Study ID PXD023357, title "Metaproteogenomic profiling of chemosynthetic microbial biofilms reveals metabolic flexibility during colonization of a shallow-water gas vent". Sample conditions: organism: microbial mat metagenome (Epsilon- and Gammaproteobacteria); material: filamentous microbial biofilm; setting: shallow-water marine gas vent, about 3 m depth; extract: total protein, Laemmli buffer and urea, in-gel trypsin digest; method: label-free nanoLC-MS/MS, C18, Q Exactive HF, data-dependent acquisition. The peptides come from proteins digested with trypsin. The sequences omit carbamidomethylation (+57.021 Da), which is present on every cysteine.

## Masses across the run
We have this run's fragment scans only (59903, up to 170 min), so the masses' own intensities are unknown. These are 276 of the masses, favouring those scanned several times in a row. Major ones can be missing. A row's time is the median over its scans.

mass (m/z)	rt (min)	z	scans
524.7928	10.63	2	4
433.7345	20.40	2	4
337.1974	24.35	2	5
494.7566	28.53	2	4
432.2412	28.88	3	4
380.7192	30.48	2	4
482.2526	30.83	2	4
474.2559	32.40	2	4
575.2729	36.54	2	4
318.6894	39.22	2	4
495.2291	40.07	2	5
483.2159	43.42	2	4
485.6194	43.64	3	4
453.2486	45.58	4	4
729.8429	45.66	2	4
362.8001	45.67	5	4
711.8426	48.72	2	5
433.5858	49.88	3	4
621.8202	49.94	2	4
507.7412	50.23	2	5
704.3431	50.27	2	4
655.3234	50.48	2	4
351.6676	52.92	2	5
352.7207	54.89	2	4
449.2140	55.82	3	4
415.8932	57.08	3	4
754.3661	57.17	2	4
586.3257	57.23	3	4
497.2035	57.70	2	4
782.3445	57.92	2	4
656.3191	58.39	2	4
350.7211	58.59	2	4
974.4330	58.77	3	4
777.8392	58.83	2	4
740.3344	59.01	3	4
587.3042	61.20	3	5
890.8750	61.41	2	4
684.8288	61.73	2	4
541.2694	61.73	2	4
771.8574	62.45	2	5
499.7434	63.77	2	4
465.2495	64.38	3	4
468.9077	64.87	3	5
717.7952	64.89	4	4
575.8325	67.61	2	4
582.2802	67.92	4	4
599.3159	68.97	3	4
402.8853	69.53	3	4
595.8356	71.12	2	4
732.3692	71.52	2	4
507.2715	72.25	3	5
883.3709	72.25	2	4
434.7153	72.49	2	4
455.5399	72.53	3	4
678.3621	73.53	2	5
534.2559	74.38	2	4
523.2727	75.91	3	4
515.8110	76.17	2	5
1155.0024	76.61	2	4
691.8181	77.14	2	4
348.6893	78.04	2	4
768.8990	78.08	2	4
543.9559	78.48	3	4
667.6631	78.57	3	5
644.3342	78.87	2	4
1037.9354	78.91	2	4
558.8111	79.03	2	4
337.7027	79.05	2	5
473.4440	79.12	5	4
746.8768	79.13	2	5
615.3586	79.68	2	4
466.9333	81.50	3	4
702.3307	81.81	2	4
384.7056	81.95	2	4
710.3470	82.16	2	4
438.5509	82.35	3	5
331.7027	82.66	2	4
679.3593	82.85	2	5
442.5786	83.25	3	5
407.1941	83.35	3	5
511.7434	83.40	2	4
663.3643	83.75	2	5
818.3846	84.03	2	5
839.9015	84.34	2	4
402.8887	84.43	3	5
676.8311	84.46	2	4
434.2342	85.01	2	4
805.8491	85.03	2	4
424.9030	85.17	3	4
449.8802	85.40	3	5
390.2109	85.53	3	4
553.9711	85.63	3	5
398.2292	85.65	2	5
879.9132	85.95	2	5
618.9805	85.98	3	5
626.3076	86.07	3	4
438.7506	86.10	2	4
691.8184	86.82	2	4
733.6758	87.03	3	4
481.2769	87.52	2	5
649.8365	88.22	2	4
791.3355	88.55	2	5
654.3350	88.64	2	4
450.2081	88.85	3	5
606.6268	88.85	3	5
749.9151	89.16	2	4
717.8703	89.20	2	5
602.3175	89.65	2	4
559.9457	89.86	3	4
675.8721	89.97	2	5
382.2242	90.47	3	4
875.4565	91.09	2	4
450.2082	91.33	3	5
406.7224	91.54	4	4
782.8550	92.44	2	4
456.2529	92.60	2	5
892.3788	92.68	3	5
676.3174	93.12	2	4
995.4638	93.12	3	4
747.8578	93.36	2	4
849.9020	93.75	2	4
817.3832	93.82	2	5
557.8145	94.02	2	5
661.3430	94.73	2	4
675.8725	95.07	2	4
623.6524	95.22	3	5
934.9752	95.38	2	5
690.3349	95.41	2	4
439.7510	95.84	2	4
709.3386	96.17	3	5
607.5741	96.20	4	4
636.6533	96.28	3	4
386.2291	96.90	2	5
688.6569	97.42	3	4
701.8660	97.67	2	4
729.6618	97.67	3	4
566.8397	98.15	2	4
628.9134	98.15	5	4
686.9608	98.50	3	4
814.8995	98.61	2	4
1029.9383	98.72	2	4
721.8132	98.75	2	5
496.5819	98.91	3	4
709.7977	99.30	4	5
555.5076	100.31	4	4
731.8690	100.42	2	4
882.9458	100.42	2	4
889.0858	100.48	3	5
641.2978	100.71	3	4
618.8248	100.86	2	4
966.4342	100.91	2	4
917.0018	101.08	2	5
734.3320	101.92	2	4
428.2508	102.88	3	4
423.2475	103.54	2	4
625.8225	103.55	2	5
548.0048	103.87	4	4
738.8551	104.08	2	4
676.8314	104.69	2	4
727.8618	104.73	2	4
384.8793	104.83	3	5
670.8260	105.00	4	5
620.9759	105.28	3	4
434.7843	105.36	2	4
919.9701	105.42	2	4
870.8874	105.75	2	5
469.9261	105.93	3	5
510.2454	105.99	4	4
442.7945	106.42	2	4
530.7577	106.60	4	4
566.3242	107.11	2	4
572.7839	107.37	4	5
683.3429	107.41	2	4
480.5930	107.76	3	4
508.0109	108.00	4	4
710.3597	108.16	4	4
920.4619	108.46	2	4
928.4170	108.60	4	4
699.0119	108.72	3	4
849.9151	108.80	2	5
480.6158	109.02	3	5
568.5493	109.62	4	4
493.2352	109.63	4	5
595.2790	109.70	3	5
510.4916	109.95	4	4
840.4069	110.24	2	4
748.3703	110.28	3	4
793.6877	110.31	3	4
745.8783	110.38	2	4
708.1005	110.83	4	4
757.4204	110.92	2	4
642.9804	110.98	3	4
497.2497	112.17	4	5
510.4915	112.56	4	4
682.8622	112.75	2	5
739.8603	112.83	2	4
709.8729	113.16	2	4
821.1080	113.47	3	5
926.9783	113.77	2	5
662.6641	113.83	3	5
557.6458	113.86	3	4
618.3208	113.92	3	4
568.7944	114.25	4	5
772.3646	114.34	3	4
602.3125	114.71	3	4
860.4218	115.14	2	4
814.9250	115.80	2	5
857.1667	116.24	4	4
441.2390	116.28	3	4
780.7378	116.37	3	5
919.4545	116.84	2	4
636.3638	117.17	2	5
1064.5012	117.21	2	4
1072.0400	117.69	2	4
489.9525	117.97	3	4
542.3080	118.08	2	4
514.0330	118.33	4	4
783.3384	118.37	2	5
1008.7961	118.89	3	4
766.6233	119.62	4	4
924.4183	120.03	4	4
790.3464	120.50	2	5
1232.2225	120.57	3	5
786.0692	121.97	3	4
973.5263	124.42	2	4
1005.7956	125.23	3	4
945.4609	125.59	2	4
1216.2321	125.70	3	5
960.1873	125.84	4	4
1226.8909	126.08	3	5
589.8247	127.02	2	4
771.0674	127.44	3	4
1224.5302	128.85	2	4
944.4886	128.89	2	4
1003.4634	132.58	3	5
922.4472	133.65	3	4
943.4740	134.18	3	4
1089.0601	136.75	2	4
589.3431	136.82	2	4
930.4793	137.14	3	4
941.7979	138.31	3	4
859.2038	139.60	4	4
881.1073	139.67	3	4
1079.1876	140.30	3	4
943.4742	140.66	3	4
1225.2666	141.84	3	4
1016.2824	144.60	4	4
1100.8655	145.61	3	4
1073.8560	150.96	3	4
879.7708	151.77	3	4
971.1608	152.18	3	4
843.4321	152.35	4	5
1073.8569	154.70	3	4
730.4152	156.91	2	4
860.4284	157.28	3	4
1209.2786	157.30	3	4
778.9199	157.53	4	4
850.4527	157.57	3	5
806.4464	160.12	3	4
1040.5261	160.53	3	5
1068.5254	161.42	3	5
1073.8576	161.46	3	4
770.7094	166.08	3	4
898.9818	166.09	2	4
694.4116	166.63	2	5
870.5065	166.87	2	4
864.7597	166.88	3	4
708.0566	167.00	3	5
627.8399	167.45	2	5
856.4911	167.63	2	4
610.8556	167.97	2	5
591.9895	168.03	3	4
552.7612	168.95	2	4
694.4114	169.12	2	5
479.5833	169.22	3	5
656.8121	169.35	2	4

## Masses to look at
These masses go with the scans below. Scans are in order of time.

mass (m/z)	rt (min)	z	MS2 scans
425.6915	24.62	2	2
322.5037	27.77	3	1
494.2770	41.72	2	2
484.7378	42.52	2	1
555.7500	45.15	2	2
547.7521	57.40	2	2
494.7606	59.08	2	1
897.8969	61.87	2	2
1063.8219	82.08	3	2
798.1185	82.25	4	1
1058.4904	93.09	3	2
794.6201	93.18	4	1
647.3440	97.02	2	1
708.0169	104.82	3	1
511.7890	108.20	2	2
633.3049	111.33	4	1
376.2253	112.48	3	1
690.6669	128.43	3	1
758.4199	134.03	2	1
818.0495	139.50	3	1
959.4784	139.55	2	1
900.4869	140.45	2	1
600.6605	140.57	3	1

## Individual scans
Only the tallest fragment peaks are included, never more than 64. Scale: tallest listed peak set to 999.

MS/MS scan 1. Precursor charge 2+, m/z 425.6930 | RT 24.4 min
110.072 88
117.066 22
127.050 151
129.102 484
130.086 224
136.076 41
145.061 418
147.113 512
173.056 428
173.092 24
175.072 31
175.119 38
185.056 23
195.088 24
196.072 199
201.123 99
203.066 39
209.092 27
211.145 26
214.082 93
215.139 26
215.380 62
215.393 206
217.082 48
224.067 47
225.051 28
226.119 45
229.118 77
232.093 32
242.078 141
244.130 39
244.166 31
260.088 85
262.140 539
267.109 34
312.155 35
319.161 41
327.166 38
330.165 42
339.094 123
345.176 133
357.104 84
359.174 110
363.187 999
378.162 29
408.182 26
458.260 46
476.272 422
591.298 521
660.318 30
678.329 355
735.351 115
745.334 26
Proposed sequence: DGSDITDK [99%]
Fragment assignments: 129.102 (y(1)-H2O) | 130.086 (y(1)-NH3) | 145.061 (a(2)) | 147.113 (y(1)) | 173.056 (b(2)) | 175.072 (internal-SD-CO) | 185.056 (internal-SD-H2O) | 201.123 (internal-DI-CO) | 203.066 (internal-SD) | 215.139 (internal-IT) | 217.082 (internal-TD) | 229.118 (internal-DI) | 232.093 (a(3)) | 242.078 (b(3)-H2O) | 244.130 (y(2)-H2O) | 260.088 (b(3)) | 262.140 (y(2)) | 312.155 (internal-DIT-H2O) | 330.165 (internal-DIT) | 345.176 (y(3)-H2O) | 357.104 (b(4)-H2O) | 359.174 (y(7)-H2O++) | 363.187 (y(3)) | 458.260 (y(4)-H2O) | 476.272 (y(4)) | 591.298 (y(5)) | 660.318 (y(6)-H2O) | 678.329 (y(6)) | 735.351 (y(7))

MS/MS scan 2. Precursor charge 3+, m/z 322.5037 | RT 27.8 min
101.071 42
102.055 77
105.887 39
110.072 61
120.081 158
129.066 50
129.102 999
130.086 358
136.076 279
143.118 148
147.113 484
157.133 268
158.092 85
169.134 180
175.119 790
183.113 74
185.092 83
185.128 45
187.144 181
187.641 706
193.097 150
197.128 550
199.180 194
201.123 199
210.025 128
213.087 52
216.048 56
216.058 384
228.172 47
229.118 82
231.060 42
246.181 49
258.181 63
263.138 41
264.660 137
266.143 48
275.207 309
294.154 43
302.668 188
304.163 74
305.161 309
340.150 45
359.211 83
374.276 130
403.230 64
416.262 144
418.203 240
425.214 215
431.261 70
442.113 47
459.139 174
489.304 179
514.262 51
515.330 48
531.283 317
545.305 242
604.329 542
Proposed sequence: M(ox)TIDDVKK [99%]
Fragment assignments: 129.102 (y(1)-H2O) | 130.086 (y(1)-NH3) | 147.113 (y(1)) | 185.092 (b(2)-CH4SO) | 187.641 (y(3)++) | 258.181 (y(2)-NH3) | 275.207 (y(2)) | 294.154 (y(5)-NH3++) | 302.668 (y(5)++) | 359.211 (y(6)++) | 374.276 (y(3)) | 489.304 (y(4)) | 604.329 (y(5))

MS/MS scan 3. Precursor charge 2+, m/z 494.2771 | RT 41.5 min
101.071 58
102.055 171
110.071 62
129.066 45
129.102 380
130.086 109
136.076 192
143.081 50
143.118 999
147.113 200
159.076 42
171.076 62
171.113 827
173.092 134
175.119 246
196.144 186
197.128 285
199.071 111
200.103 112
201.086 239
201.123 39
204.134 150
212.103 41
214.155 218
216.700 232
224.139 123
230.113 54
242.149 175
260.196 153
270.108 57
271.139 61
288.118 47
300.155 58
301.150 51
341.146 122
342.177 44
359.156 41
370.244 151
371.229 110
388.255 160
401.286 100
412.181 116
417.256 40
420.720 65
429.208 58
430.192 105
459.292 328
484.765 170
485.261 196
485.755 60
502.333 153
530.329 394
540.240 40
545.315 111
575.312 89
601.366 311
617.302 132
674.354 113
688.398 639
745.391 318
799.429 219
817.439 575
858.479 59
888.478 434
Proposed sequence: VAESAAAQLK [99%]
Fragment assignments: 101.071 (Q immonium) | 102.055 (E immonium) | 129.102 (y(1)-H2O) | 130.086 (y(1)-NH3) | 143.081 (internal-AA) | 143.118 (a(2)) | 147.113 (y(1)) | 159.076 (internal-SA) | 171.113 (b(2)) | 173.092 (internal-AE-CO) | 200.103 (internal-AQ) | 201.086 (internal-AE) | 212.103 (internal-SAA-H2O) | 214.155 (internal-QL-CO) | 230.113 (internal-SAA) | 242.149 (internal-QL) | 260.196 (y(2)) | 270.108 (internal-AES-H2O) | 271.139 (internal-AAQ) | 288.118 (internal-AES) | 300.155 (b(3)) | 301.150 (internal-SAAA) | 342.177 (internal-AAAQ) | 359.156 (internal-AESA) | 370.244 (y(3)-H2O) | 371.229 (y(3)-NH3) | 388.255 (y(3)) | 459.292 (y(4)) | 530.329 (y(5)) | 601.366 (y(6)) | 688.398 (y(7)) | 799.429 (y(8)-H2O) | 817.439 (y(8)) | 888.478 (y(9))

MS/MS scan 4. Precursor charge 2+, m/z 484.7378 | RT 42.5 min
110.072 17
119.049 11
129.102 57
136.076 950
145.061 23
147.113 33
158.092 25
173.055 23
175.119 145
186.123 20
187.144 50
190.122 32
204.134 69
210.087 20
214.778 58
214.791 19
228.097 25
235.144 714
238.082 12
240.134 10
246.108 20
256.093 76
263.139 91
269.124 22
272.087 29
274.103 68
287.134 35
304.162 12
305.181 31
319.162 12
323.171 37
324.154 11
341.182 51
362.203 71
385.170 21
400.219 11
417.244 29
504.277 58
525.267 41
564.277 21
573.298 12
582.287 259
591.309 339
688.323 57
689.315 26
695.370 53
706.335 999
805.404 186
Proposed sequence: YVDSSLER [99%]
Fragment assignments: 136.076 (Y immonium) | 158.092 (y(1)-NH3) | 175.119 (y(1)) | 235.144 (a(2)) | 263.139 (b(2)) | 287.134 (y(2)-NH3) | 304.162 (y(2)) | 400.219 (y(3)-NH3) | 417.244 (y(3)) | 504.277 (y(4)) | 573.298 (y(5)-H2O) | 591.309 (y(5)) | 688.323 (y(6)-H2O) | 689.315 (y(6)-NH3) | 706.335 (y(6)) | 805.404 (y(7))

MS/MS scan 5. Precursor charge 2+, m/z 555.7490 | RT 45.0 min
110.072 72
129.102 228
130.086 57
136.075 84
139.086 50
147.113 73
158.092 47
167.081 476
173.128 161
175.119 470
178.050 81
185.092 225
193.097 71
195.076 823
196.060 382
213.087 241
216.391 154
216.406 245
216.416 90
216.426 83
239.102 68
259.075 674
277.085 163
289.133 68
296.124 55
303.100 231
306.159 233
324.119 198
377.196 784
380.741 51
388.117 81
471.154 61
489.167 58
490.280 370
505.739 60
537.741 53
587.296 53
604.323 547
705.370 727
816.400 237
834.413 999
Proposed sequence: EM(ox)ETNIAMR [99%]
Fragment assignments: 158.092 (y(1)-NH3) | 175.119 (y(1)) | 213.087 (b(2)-CH4SO) | 259.075 (b(2)-H2O) | 277.085 (b(2)) | 289.133 (y(2)-NH3) | 306.159 (y(2)) | 377.196 (y(3)) | 388.117 (b(3)-H2O) | 489.167 (b(4)-H2O) | 490.280 (y(4)) | 587.296 (y(5)-NH3) | 604.323 (y(5)) | 705.370 (y(6)) | 816.400 (y(7)-H2O) | 834.413 (y(7))

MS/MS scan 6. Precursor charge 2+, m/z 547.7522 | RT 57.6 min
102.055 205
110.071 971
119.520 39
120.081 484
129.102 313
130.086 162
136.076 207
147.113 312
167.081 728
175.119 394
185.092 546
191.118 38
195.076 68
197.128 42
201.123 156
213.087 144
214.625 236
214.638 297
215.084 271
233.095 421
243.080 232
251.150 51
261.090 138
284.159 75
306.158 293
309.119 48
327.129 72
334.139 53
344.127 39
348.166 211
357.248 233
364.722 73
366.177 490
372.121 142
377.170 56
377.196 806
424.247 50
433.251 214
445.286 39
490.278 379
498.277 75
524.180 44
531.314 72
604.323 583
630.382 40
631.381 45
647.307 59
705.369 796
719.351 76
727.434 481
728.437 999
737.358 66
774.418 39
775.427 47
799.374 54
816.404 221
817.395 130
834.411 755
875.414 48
Relative to scan 5, the neutral mass is about 15.99 Da lighter. Shared peaks include that scan's y(1), y(2), y(3), y(4), y(5), y(6) and y(7). Moved by the same mass: scan 5's b(2) to 261.090.
Proposed sequence: EMETNIAMR [99%]
Fragment assignments: 102.055 (a(1)) | 175.119 (y(1)) | 233.095 (a(2)) | 243.080 (b(2)-H2O) | 261.090 (b(2)) | 306.158 (y(2)) | 372.121 (b(3)-H2O) | 377.196 (y(3)) | 490.278 (y(4)) | 604.323 (y(5)) | 705.369 (y(6)) | 816.404 (y(7)-H2O) | 834.411 (y(7))

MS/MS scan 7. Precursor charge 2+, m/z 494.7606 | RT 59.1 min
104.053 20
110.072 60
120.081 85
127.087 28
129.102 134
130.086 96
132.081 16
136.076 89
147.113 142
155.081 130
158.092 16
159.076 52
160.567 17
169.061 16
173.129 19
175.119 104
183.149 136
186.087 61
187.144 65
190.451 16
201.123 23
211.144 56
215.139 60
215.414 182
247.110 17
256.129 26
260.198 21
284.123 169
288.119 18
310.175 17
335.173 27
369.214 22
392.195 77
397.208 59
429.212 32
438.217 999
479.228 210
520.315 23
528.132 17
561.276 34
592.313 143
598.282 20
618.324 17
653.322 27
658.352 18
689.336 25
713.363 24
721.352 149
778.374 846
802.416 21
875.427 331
Proposed sequence: LPGEISGGMK [99%]
Fragment assignments: 104.053 (M immonium) | 127.087 (internal-PG-CO) | 129.102 (y(1)-H2O) | 130.086 (y(1)-NH3) | 147.113 (y(1)) | 155.081 (internal-PG) | 173.129 (internal-IS-CO) | 183.149 (a(2)) | 201.123 (internal-IS) | 211.144 (b(2)) | 284.123 (internal-PGE) | 335.173 (y(3)) | 369.214 (a(4)) | 392.195 (y(4)) | 397.208 (b(4)) | 429.212 (y(9)-H2O++) | 438.217 (y(9)++) | 479.228 (y(5)) | 592.313 (y(6)) | 721.352 (y(7)) | 778.374 (y(8)) | 875.427 (y(9))

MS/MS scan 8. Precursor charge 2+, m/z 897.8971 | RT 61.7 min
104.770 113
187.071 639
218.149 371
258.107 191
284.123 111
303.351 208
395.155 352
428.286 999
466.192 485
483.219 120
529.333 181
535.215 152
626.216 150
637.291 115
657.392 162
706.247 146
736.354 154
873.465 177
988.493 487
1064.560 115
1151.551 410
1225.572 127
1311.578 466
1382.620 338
Proposed sequence: EPGEACYDSEGATPLAK [99%]
Fragment assignments: 187.071 (internal-GE) | 218.149 (y(2)) | 258.107 (internal-GEA) | 284.123 (b(3)) | 395.155 (b(4)-H2O) | 428.286 (y(4)) | 466.192 (b(5)-H2O) | 529.333 (y(5)) | 626.216 (b(6)-H2O) | 657.392 (y(7)) | 873.465 (y(9)) | 988.493 (y(10)) | 1151.551 (y(11)) | 1311.578 (y(12)) | 1382.620 (y(13))

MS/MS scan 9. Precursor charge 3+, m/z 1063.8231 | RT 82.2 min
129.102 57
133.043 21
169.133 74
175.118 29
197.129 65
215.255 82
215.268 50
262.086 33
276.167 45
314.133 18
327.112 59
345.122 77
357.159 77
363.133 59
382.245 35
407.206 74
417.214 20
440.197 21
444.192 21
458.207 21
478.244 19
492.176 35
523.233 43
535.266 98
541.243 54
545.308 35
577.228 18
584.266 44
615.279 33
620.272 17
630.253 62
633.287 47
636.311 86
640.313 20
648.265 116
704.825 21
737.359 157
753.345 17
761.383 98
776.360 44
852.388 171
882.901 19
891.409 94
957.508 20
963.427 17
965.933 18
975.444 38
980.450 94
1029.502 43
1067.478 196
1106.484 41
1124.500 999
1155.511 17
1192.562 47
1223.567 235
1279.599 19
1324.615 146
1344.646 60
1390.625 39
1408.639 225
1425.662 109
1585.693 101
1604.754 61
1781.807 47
Proposed sequence: ASGM(ox)EGVKPGVYSEPVCTTVGSQDTTGAMTR [99%]
Fragment assignments: 133.043 (C(cam) immonium) | 169.133 (internal-PV-CO) | 175.118 (y(1)) | 197.129 (internal-PV) | 262.086 (internal-CT) | 276.167 (y(2)) | 314.133 (internal-SEP) | 345.122 (b(4)-H2O) | 357.159 (internal-PVC) | 363.133 (b(4)) | 382.245 (internal-GVKP) | 407.206 (y(3)) | 417.214 (internal-PGVY) | 458.207 (internal-PVCT) | 478.244 (y(4)) | 492.176 (b(5)) | 535.266 (y(5)) | 584.266 (b(7)-CH4SO) | 620.272 (a(7)) | 630.253 (b(7)-H2O) | 633.287 (internal-PGVYSE) | 636.311 (y(6)) | 648.265 (b(7)) | 704.825 (b(14)++) | 737.359 (y(7)) | 753.345 (b(15)++) | 776.360 (b(8)) | 852.388 (y(8)) | 882.901 (b(17)++) | 891.409 (y(17)++) | 963.427 (y(9)-NH3) | 980.450 (y(9)) | 1029.502 (b(11)) | 1067.478 (y(10)) | 1106.484 (y(11)-H2O) | 1124.500 (y(11)) | 1192.562 (b(12)) | 1223.567 (y(12)) | 1279.599 (b(13)) | 1324.615 (y(13)) | 1344.646 (b(14)-CH4SO) | 1390.625 (b(14)-H2O) | 1408.639 (b(14)) | 1425.662 (y(14)) | 1585.693 (y(15)) | 1604.754 (b(16)) | 1781.807 (y(17))

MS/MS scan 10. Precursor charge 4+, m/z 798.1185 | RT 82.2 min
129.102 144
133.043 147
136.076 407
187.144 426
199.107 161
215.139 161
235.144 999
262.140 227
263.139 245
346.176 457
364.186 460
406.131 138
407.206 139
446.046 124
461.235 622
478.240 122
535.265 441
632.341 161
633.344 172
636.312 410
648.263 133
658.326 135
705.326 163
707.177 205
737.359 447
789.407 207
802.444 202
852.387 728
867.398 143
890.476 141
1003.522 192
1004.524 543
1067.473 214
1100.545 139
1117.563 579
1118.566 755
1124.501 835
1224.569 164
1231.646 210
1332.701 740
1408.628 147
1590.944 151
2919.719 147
The same neutral mass as scan 9, in a different charge state and at about the same time. Recurring here: scan 9's y(3), y(4), y(5), y(6), y(7), y(8), y(10) and y(11).
Proposed sequence: ASGM(ox)EGVKPGVYSEPVCTTVGSQDTTGAMTR [90%]
Fragment assignments: 133.043 (C(cam) immonium) | 136.076 (Y immonium) | 407.206 (y(3)) | 478.240 (y(4)) | 535.265 (y(5)) | 636.312 (y(6)) | 648.263 (b(7)) | 737.359 (y(7)) | 852.387 (y(8)) | 1067.473 (y(10)) | 1124.501 (y(11)) | 1408.628 (b(14))

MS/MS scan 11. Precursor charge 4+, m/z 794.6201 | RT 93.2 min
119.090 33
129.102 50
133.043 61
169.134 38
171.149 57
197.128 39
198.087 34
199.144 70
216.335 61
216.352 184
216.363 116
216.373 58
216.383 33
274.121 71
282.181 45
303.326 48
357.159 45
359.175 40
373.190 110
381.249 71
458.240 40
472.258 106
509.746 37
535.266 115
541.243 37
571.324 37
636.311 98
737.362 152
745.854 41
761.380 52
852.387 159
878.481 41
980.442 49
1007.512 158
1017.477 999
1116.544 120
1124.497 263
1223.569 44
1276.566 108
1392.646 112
Proposed sequence: ASGMEGVKPGVYSEPVCTTVGSQDTTGAMTR picked at isotope +2 [90%]
Fragment assignments: 133.043 (C(cam) immonium) | 198.087 (b(3)-H2O) | 357.159 (internal-PVC) | 535.266 (y(5)) | 636.311 (y(6)) | 737.362 (y(7)) | 852.387 (y(8)) | 980.442 (y(9)) | 1124.497 (y(11)) | 1223.569 (y(12)) | 1392.646 (b(14))

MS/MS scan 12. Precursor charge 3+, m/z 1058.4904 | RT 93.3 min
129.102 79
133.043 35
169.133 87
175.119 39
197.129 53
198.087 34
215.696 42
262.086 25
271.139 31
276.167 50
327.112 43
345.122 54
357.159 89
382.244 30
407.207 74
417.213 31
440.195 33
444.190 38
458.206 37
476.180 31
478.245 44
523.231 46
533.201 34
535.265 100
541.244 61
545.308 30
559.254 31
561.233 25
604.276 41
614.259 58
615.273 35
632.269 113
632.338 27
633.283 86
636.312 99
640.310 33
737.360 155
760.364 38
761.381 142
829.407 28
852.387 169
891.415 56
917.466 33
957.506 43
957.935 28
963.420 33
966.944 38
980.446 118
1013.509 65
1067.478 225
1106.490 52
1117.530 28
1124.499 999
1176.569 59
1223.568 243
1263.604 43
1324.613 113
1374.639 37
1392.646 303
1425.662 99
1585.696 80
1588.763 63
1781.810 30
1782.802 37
Relative to scan 10, this peptide measures about 16.00 Da lighter. Shared peaks include that scan's y(3), y(4), y(5), y(6), y(7), y(8), y(10) and y(11). Shifted by that mass: that scan's b(7) to 632.269, b(14) to 1392.646.
Proposed sequence: ASGMEGVKPGVYSEPVCTTVGSQDTTGAMTR [99%]
Fragment assignments: 133.043 (C(cam) immonium) | 169.133 (internal-PV-CO) | 175.119 (y(1)) | 197.129 (internal-PV) | 198.087 (b(3)-H2O) | 262.086 (internal-CT) | 276.167 (y(2)) | 357.159 (internal-PVC) | 382.244 (internal-GVKP) | 407.207 (y(3)) | 417.213 (internal-PGVY) | 458.206 (internal-PVCT) | 476.180 (b(5)) | 478.245 (y(4)) | 533.201 (b(6)) | 535.265 (y(5)) | 559.254 (internal-PVCTT) | 604.276 (a(7)) | 614.259 (b(7)-H2O) | 632.269 (b(7)) | 633.283 (internal-PGVYSE) | 636.312 (y(6)) | 737.360 (y(7)) | 760.364 (b(8)) | 852.387 (y(8)) | 891.415 (y(17)++) | 963.420 (y(9)-NH3) | 966.944 (b(19)-H2O++) | 980.446 (y(9)) | 1013.509 (b(11)) | 1067.478 (y(10)) | 1106.490 (y(11)-H2O) | 1124.499 (y(11)) | 1176.569 (b(12)) | 1223.568 (y(12)) | 1263.604 (b(13)) | 1324.613 (y(13)) | 1374.639 (b(14)-H2O) | 1392.646 (b(14)) | 1425.662 (y(14)) | 1585.696 (y(15)) | 1588.763 (b(16)) | 1781.810 (y(17)) | 1782.802 (y(17) isotope)

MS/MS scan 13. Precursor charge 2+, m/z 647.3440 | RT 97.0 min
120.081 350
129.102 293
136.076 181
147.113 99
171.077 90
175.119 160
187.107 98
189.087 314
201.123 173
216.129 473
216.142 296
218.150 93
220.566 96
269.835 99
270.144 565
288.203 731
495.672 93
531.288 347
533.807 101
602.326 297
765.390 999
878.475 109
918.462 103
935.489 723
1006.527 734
Proposed sequence: TSVAGLYAAGDLR [99%]
Fragment assignments: 136.076 (Y immonium) | 171.077 (b(2)-H2O) | 175.119 (y(1)) | 187.107 (internal-SV) | 189.087 (b(2)) | 270.144 (b(3)-H2O) | 288.203 (y(2)) | 531.288 (y(5)) | 602.326 (y(6)) | 765.390 (y(7)) | 878.475 (y(8)) | 918.462 (y(9)-NH3) | 935.489 (y(9)) | 1006.527 (y(10))

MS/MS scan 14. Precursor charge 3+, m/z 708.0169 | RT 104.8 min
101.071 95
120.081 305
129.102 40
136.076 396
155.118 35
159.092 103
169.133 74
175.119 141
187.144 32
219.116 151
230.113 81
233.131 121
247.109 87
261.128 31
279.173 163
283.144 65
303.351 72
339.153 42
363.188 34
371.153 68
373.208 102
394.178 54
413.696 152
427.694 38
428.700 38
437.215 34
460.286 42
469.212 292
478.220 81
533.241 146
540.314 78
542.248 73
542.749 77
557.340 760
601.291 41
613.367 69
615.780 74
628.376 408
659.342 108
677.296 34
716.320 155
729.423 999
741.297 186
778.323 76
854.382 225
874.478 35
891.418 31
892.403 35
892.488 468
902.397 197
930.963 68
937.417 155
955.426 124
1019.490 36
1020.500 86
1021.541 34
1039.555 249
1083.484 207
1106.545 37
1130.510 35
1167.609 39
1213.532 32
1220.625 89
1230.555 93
Proposed sequence: M(ox)VQDHNITQFYTAPTAIR [99%]
Fragment assignments: 101.071 (Q immonium) | 120.081 (F immonium) | 136.076 (Y immonium) | 175.119 (y(1)) | 219.116 (a(2)) | 230.113 (internal-TQ) | 247.109 (b(2)) | 279.173 (y(5)++) | 371.153 (b(6)++) | 427.694 (b(7)++) | 460.286 (y(4)) | 469.212 (b(8)-H2O++) | 478.220 (b(8)++) | 533.241 (b(9)-H2O++) | 540.314 (y(5)-NH3) | 542.248 (b(9)++) | 542.749 (b(9)++ isotope) | 557.340 (y(5)) | 615.780 (b(10)++) | 628.376 (y(6)) | 677.296 (b(6)-CH4SO) | 729.423 (y(7)) | 741.297 (b(6)) | 854.382 (b(7)) | 874.478 (y(8)-H2O) | 892.488 (y(8)) | 937.417 (b(8)-H2O) | 955.426 (b(8)) | 1019.490 (b(9)-CH4SO) | 1021.541 (y(9)-H2O) | 1039.555 (y(9)) | 1083.484 (b(9)) | 1167.609 (y(10)) | 1213.532 (b(10)-NH3) | 1230.555 (b(10))

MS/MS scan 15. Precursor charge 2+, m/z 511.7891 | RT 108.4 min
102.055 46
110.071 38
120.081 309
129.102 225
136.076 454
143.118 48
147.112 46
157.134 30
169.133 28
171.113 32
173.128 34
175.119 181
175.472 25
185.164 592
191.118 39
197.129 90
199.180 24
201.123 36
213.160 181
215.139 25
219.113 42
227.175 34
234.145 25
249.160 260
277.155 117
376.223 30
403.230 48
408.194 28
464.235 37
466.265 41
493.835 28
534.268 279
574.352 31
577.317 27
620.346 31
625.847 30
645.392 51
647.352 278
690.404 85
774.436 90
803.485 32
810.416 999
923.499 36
Proposed sequence: VIYLMVER [95%]
Fragment assignments: 102.055 (E immonium) | 136.076 (Y immonium) | 175.119 (y(1)) | 185.164 (a(2)) | 213.160 (b(2)) | 249.160 (internal-IY-CO) | 277.155 (internal-IY) | 376.223 (b(3)) | 403.230 (y(3)) | 408.194 (internal-YLM) | 534.268 (y(4)) | 620.346 (b(5)) | 647.352 (y(5)) | 810.416 (y(6)) | 923.499 (y(7))

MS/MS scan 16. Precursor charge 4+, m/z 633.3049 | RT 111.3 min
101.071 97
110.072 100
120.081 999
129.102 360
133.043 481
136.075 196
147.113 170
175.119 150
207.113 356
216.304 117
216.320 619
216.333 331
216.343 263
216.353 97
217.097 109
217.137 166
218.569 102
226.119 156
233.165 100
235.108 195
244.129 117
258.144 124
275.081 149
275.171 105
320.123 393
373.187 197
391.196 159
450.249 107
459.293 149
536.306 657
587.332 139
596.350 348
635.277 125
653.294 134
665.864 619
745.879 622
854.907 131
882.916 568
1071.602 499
Proposed sequence: FDGVSFLGGCCGTTPQHIHALQK [90%]
Fragment assignments: 101.071 (Q immonium) | 110.072 (H immonium) | 120.081 (F immonium) | 129.102 (y(1)-H2O) | 133.043 (C(cam) immonium) | 147.113 (y(1)) | 226.119 (internal-PQ) | 235.108 (a(2)) | 244.129 (internal-GVS) | 258.144 (y(2)-NH3) | 275.081 (internal-GGC) | 275.171 (y(2)) | 320.123 (b(3)) | 391.196 (internal-GVSF) | 450.249 (internal-HALQ) | 459.293 (y(4)) | 536.306 (y(9)++) | 596.350 (y(5)) | 635.277 (b(6)-H2O) | 653.294 (b(6)) | 665.864 (y(12)++) | 745.879 (y(13)++) | 882.916 (y(16)++) | 1071.602 (y(9))

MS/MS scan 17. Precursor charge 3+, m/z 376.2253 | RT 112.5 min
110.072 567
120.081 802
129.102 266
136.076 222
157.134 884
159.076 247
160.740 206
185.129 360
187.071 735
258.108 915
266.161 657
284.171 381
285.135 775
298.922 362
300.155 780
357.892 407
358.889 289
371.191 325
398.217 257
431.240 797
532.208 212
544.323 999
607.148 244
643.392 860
Proposed sequence: LADALVIFHK [99%]
Fragment assignments: 110.072 (H immonium) | 120.081 (F immonium) | 129.102 (y(1)-H2O) | 157.134 (a(2)) | 159.076 (internal-AD-CO) | 185.129 (b(2)) | 187.071 (internal-AD) | 258.108 (internal-ADA) | 266.161 (y(2)-H2O) | 284.171 (y(2)) | 285.135 (internal-FH) | 300.155 (b(3)) | 371.191 (b(4)) | 398.217 (internal-IFH) | 431.240 (y(3)) | 544.323 (y(4)) | 643.392 (y(5))

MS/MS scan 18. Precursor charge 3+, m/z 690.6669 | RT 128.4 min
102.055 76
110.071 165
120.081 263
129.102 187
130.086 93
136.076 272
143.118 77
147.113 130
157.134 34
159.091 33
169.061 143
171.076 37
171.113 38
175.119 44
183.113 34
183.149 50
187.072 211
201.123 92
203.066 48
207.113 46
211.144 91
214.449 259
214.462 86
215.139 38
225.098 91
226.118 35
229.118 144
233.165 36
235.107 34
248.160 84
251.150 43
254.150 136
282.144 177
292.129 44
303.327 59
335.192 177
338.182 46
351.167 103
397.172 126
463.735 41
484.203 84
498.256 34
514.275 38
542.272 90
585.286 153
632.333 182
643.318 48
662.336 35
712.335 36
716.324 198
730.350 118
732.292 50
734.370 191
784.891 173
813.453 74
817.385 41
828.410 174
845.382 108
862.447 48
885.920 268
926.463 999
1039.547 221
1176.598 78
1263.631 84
Proposed sequence: EGLDSTGFSHLPIMSYSTK [99%]
Fragment assignments: 102.055 (a(1)) | 110.071 (H immonium) | 120.081 (F immonium) | 129.102 (y(1)-H2O) | 130.086 (y(1)-NH3) | 136.076 (Y immonium) | 143.118 (internal-GL-CO) | 147.113 (y(1)) | 159.091 (y(3)-H2O++) | 169.061 (b(2)-H2O) | 171.113 (internal-GL) | 183.149 (internal-LP-CO) | 187.072 (b(2)) | 201.123 (internal-LD-CO) | 203.066 (internal-DS) | 207.113 (internal-FS-CO) | 211.144 (internal-LP) | 225.098 (internal-SH) | 229.118 (internal-LD) | 235.107 (internal-FS) | 248.160 (y(2)) | 251.150 (internal-HL) | 282.144 (b(3)-H2O) | 292.129 (internal-GFS) | 335.192 (y(3)) | 338.182 (internal-SHL) | 397.172 (b(4)-H2O) | 463.735 (y(8)++) | 484.203 (b(5)-H2O) | 498.256 (y(4)) | 585.286 (y(5)) | 716.324 (y(6)) | 734.370 (y(13)++) | 784.891 (y(14)++) | 828.410 (y(15)++) | 885.920 (y(16)++) | 926.463 (y(8)) | 1039.547 (y(9)) | 1176.598 (y(10)) | 1263.631 (y(11))

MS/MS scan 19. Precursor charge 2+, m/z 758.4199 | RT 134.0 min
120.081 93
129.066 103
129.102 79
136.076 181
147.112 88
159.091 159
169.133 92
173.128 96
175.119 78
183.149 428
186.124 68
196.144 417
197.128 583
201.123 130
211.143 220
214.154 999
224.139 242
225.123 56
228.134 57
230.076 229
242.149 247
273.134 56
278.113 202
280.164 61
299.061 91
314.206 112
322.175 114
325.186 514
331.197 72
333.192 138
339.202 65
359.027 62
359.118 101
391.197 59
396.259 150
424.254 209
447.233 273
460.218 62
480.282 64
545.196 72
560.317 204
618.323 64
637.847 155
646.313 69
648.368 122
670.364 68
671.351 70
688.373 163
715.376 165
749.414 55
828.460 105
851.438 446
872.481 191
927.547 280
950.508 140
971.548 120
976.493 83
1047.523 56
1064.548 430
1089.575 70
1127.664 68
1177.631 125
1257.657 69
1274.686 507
Proposed sequence: QLPLNVYQINWK [50%] or QLPINVYQINWK [50%]
Fragment assignments, taking the likeliest candidate: 129.102 (y(1)-H2O) | 136.076 (Y immonium) | 147.112 (y(1)) | 159.091 (W immonium) | 183.149 (internal-LP-CO) | 211.143 (internal-LP) | 214.154 (a(2)) | 224.139 (b(2)-H2O) | 225.123 (b(2)-NH3) | 228.134 (internal-LN) | 242.149 (b(2)) | 322.175 (b(3)-NH3) | 325.186 (internal-PLN) | 333.192 (y(2)) | 339.202 (b(3)) | 391.197 (internal-VYQ) | 424.254 (internal-PLNV) | 447.233 (y(3)) | 560.317 (y(4)) | 637.847 (y(10)++) | 648.368 (b(6)-NH3) | 671.351 (y(5)-NH3) | 688.373 (y(5)) | 715.376 (internal-PLNVYQ) | 749.414 (parent-H2O++) | 828.460 (b(7)) | 851.438 (y(6)) | 950.508 (y(7)) | 1047.523 (y(8)-NH3) | 1064.548 (y(8)) | 1177.631 (y(9)) | 1257.657 (y(10)-NH3) | 1274.686 (y(10))

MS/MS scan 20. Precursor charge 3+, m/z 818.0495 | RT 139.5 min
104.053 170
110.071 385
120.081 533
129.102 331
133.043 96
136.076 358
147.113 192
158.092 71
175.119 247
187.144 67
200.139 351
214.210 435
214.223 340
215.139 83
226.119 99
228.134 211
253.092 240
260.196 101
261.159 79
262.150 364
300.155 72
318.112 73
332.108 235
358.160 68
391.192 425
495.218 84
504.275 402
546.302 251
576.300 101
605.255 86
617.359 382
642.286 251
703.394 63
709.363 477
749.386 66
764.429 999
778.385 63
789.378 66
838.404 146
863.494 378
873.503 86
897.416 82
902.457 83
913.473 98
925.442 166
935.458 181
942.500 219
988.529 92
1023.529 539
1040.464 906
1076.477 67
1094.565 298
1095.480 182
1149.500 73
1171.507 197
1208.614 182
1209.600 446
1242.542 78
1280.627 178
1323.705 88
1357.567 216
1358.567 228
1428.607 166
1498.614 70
Proposed sequence: REFLYSEDMADACVFLLESR picked at isotope +1 [99%]
Fragment assignments: 104.053 (M immonium) | 120.081 (F immonium) | 133.043 (C(cam) immonium) | 136.076 (Y immonium) | 158.092 (y(1)-NH3) | 175.119 (y(1)) | 261.159 (internal-FL) | 262.150 (y(2)) | 318.112 (internal-DMA) | 332.108 (internal-SED) | 391.192 (y(3)) | 504.275 (y(4)) | 546.302 (b(4)) | 617.359 (y(5)) | 709.363 (b(5)) | 764.429 (y(6)) | 778.385 (b(6)-H2O) | 863.494 (y(7)) | 925.442 (b(7)) | 1023.529 (y(8)) | 1040.464 (b(8)) | 1094.565 (y(9)) | 1171.507 (b(9)) | 1209.600 (y(10)) | 1242.542 (b(10)) | 1280.627 (y(11)) | 1357.567 (b(11)) | 1358.567 (b(11) isotope) | 1428.607 (b(12))

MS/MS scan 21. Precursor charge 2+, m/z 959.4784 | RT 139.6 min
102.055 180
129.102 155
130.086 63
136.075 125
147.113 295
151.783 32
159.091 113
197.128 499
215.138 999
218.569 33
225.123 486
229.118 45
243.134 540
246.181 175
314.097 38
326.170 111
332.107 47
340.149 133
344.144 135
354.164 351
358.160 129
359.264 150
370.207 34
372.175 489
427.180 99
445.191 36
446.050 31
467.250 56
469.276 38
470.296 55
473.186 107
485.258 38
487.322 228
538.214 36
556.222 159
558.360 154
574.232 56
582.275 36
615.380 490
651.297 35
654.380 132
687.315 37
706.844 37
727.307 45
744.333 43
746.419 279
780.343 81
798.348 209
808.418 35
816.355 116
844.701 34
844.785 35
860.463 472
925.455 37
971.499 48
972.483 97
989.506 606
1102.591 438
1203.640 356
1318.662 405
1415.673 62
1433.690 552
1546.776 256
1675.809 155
Proposed sequence: EIELS(fo)DTLENMGAQLVK [90%]
Fragment assignments: 102.055 (a(1)) | 129.102 (y(1)-H2O) | 130.086 (y(1)-NH3) | 147.113 (y(1)) | 215.138 (a(2)) | 225.123 (b(2)-H2O) | 229.118 (internal-LS(fo)) | 243.134 (b(2)) | 246.181 (y(2)) | 314.097 (internal-S(fo)DT-H2O) | 332.107 (internal-S(fo)DT) | 340.149 (internal-ELS(fo)-H2O) | 344.144 (internal-LS(fo)D) | 354.164 (b(3)-H2O) | 358.160 (internal-ELS(fo)) | 359.264 (y(3)) | 370.207 (internal-GAQL) | 372.175 (b(3)) | 445.191 (internal-LS(fo)DT) | 467.250 (b(4)-H2O) | 470.296 (y(4)-NH3) | 473.186 (internal-ELS(fo)D) | 485.258 (b(4)) | 487.322 (y(4)) | 558.360 (y(5)) | 582.275 (b(5)-H2O) | 615.380 (y(6)) | 746.419 (y(7)) | 798.348 (b(7)-H2O) | 816.355 (b(7)) | 860.463 (y(8)) | 971.499 (y(9)-H2O) | 972.483 (y(9)-NH3) | 989.506 (y(9)) | 1102.591 (y(10)) | 1203.640 (y(11)) | 1318.662 (y(12)) | 1415.673 (y(13)-H2O) | 1433.690 (y(13)) | 1546.776 (y(14)) | 1675.809 (y(15))

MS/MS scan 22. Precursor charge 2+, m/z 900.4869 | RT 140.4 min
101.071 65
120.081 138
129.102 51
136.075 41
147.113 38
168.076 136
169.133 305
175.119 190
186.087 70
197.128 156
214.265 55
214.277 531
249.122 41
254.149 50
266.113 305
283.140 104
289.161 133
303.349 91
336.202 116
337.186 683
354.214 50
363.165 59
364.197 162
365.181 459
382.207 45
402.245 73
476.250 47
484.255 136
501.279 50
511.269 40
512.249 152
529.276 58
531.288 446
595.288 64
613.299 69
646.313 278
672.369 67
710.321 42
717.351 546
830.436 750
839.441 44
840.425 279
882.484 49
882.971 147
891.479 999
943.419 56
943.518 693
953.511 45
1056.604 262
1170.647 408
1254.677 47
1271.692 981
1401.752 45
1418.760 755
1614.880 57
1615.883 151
Proposed sequence: QGPVFTNLLLADEINR [99%]
Fragment assignments: 101.071 (a(1)) | 120.081 (F immonium) | 168.076 (b(2)-H2O) | 169.133 (internal-PV-CO) | 175.119 (y(1)) | 186.087 (b(2)) | 197.128 (internal-PV) | 249.122 (internal-FT) | 254.149 (internal-GPV) | 266.113 (b(3)-NH3) | 283.140 (b(3)) | 289.161 (y(2)) | 354.214 (a(4)) | 363.165 (internal-FTN) | 364.197 (b(4)-H2O) | 365.181 (b(4)-NH3) | 382.207 (b(4)) | 402.245 (y(3)) | 476.250 (internal-FTNL) | 501.279 (a(5)) | 511.269 (b(5)-H2O) | 512.249 (b(5)-NH3) | 529.276 (b(5)) | 531.288 (y(4)) | 613.299 (b(6)-NH3) | 646.313 (y(5)) | 672.369 (internal-PVFTNL) | 717.351 (y(6)) | 830.436 (y(7)) | 839.441 (b(8)-H2O) | 840.425 (b(8)-NH3) | 891.479 (parent-H2O++) | 943.518 (y(8)) | 953.511 (b(9)-NH3) | 1056.604 (y(9)) | 1170.647 (y(10)) | 1254.677 (y(11)-NH3) | 1271.692 (y(11)) | 1418.760 (y(12)) | 1614.880 (y(14))

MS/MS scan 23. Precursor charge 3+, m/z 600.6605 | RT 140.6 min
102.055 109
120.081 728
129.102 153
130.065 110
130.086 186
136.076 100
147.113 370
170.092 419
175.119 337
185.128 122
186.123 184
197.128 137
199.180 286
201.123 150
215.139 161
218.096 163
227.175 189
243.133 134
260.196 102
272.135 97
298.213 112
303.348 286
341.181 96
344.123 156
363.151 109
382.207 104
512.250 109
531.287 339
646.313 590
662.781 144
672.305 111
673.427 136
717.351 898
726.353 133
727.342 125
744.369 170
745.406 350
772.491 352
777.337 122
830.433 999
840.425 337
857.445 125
Same neutral mass as scan 22, in a different charge state and at about the same time. Shared peaks include that scan's b(4), y(1), y(4), y(5), y(6) and y(7).
Proposed sequence: QGPVFTNLLLADEINR [99%]
Fragment assignments: 102.055 (E immonium) | 120.081 (F immonium) | 175.119 (y(1)) | 185.128 (internal-LA) | 197.128 (internal-PV) | 199.180 (internal-LL-CO) | 215.139 (internal-EI-CO) | 227.175 (internal-LL) | 243.133 (internal-EI) | 272.135 (y(2)-NH3) | 298.213 (internal-LLA) | 382.207 (b(4)) | 512.250 (b(5)-NH3) | 531.287 (y(4)) | 646.313 (y(5)) | 717.351 (y(6)) | 726.353 (b(7)-H2O) | 727.342 (b(7)-NH3) | 744.369 (b(7)) | 830.433 (y(7)) | 840.425 (b(8)-NH3) | 857.445 (b(8))

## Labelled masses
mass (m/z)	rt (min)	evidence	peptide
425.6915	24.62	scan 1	DGSDITDK
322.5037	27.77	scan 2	M(ox)TIDDVKK
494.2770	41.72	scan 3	VAESAAAQLK
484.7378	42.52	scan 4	YVDSSLER
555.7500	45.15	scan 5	EM(ox)ETNIAMR
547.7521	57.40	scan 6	EMETNIAMR
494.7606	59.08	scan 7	LPGEISGGMK
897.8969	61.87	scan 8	EPGEACYDSEGATPLAK
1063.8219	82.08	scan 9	ASGM(ox)EGVKPGVYSEPVCTTVGSQDTTGAMTR
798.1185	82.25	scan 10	ASGM(ox)EGVKPGVYSEPVCTTVGSQDTTGAMTR
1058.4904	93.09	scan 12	ASGMEGVKPGVYSEPVCTTVGSQDTTGAMTR
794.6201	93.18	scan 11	ASGMEGVKPGVYSEPVCTTVGSQDTTGAMTR picked at isotope +2
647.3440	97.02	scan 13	TSVAGLYAAGDLR
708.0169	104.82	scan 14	M(ox)VQDHNITQFYTAPTAIR
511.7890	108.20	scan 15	VIYLMVER
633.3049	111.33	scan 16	FDGVSFLGGCCGTTPQHIHALQK
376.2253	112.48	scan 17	LADALVIFHK
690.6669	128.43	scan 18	EGLDSTGFSHLPIMSYSTK
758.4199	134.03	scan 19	QLPLNVYQINWK (I or L uncertain)
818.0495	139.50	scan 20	REFLYSEDMADACVFLLESR picked at isotope +1
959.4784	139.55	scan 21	EIELS(fo)DTLENMGAQLVK
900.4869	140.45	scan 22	QGPVFTNLLLADEINR
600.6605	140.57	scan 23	QGPVFTNLLLADEINR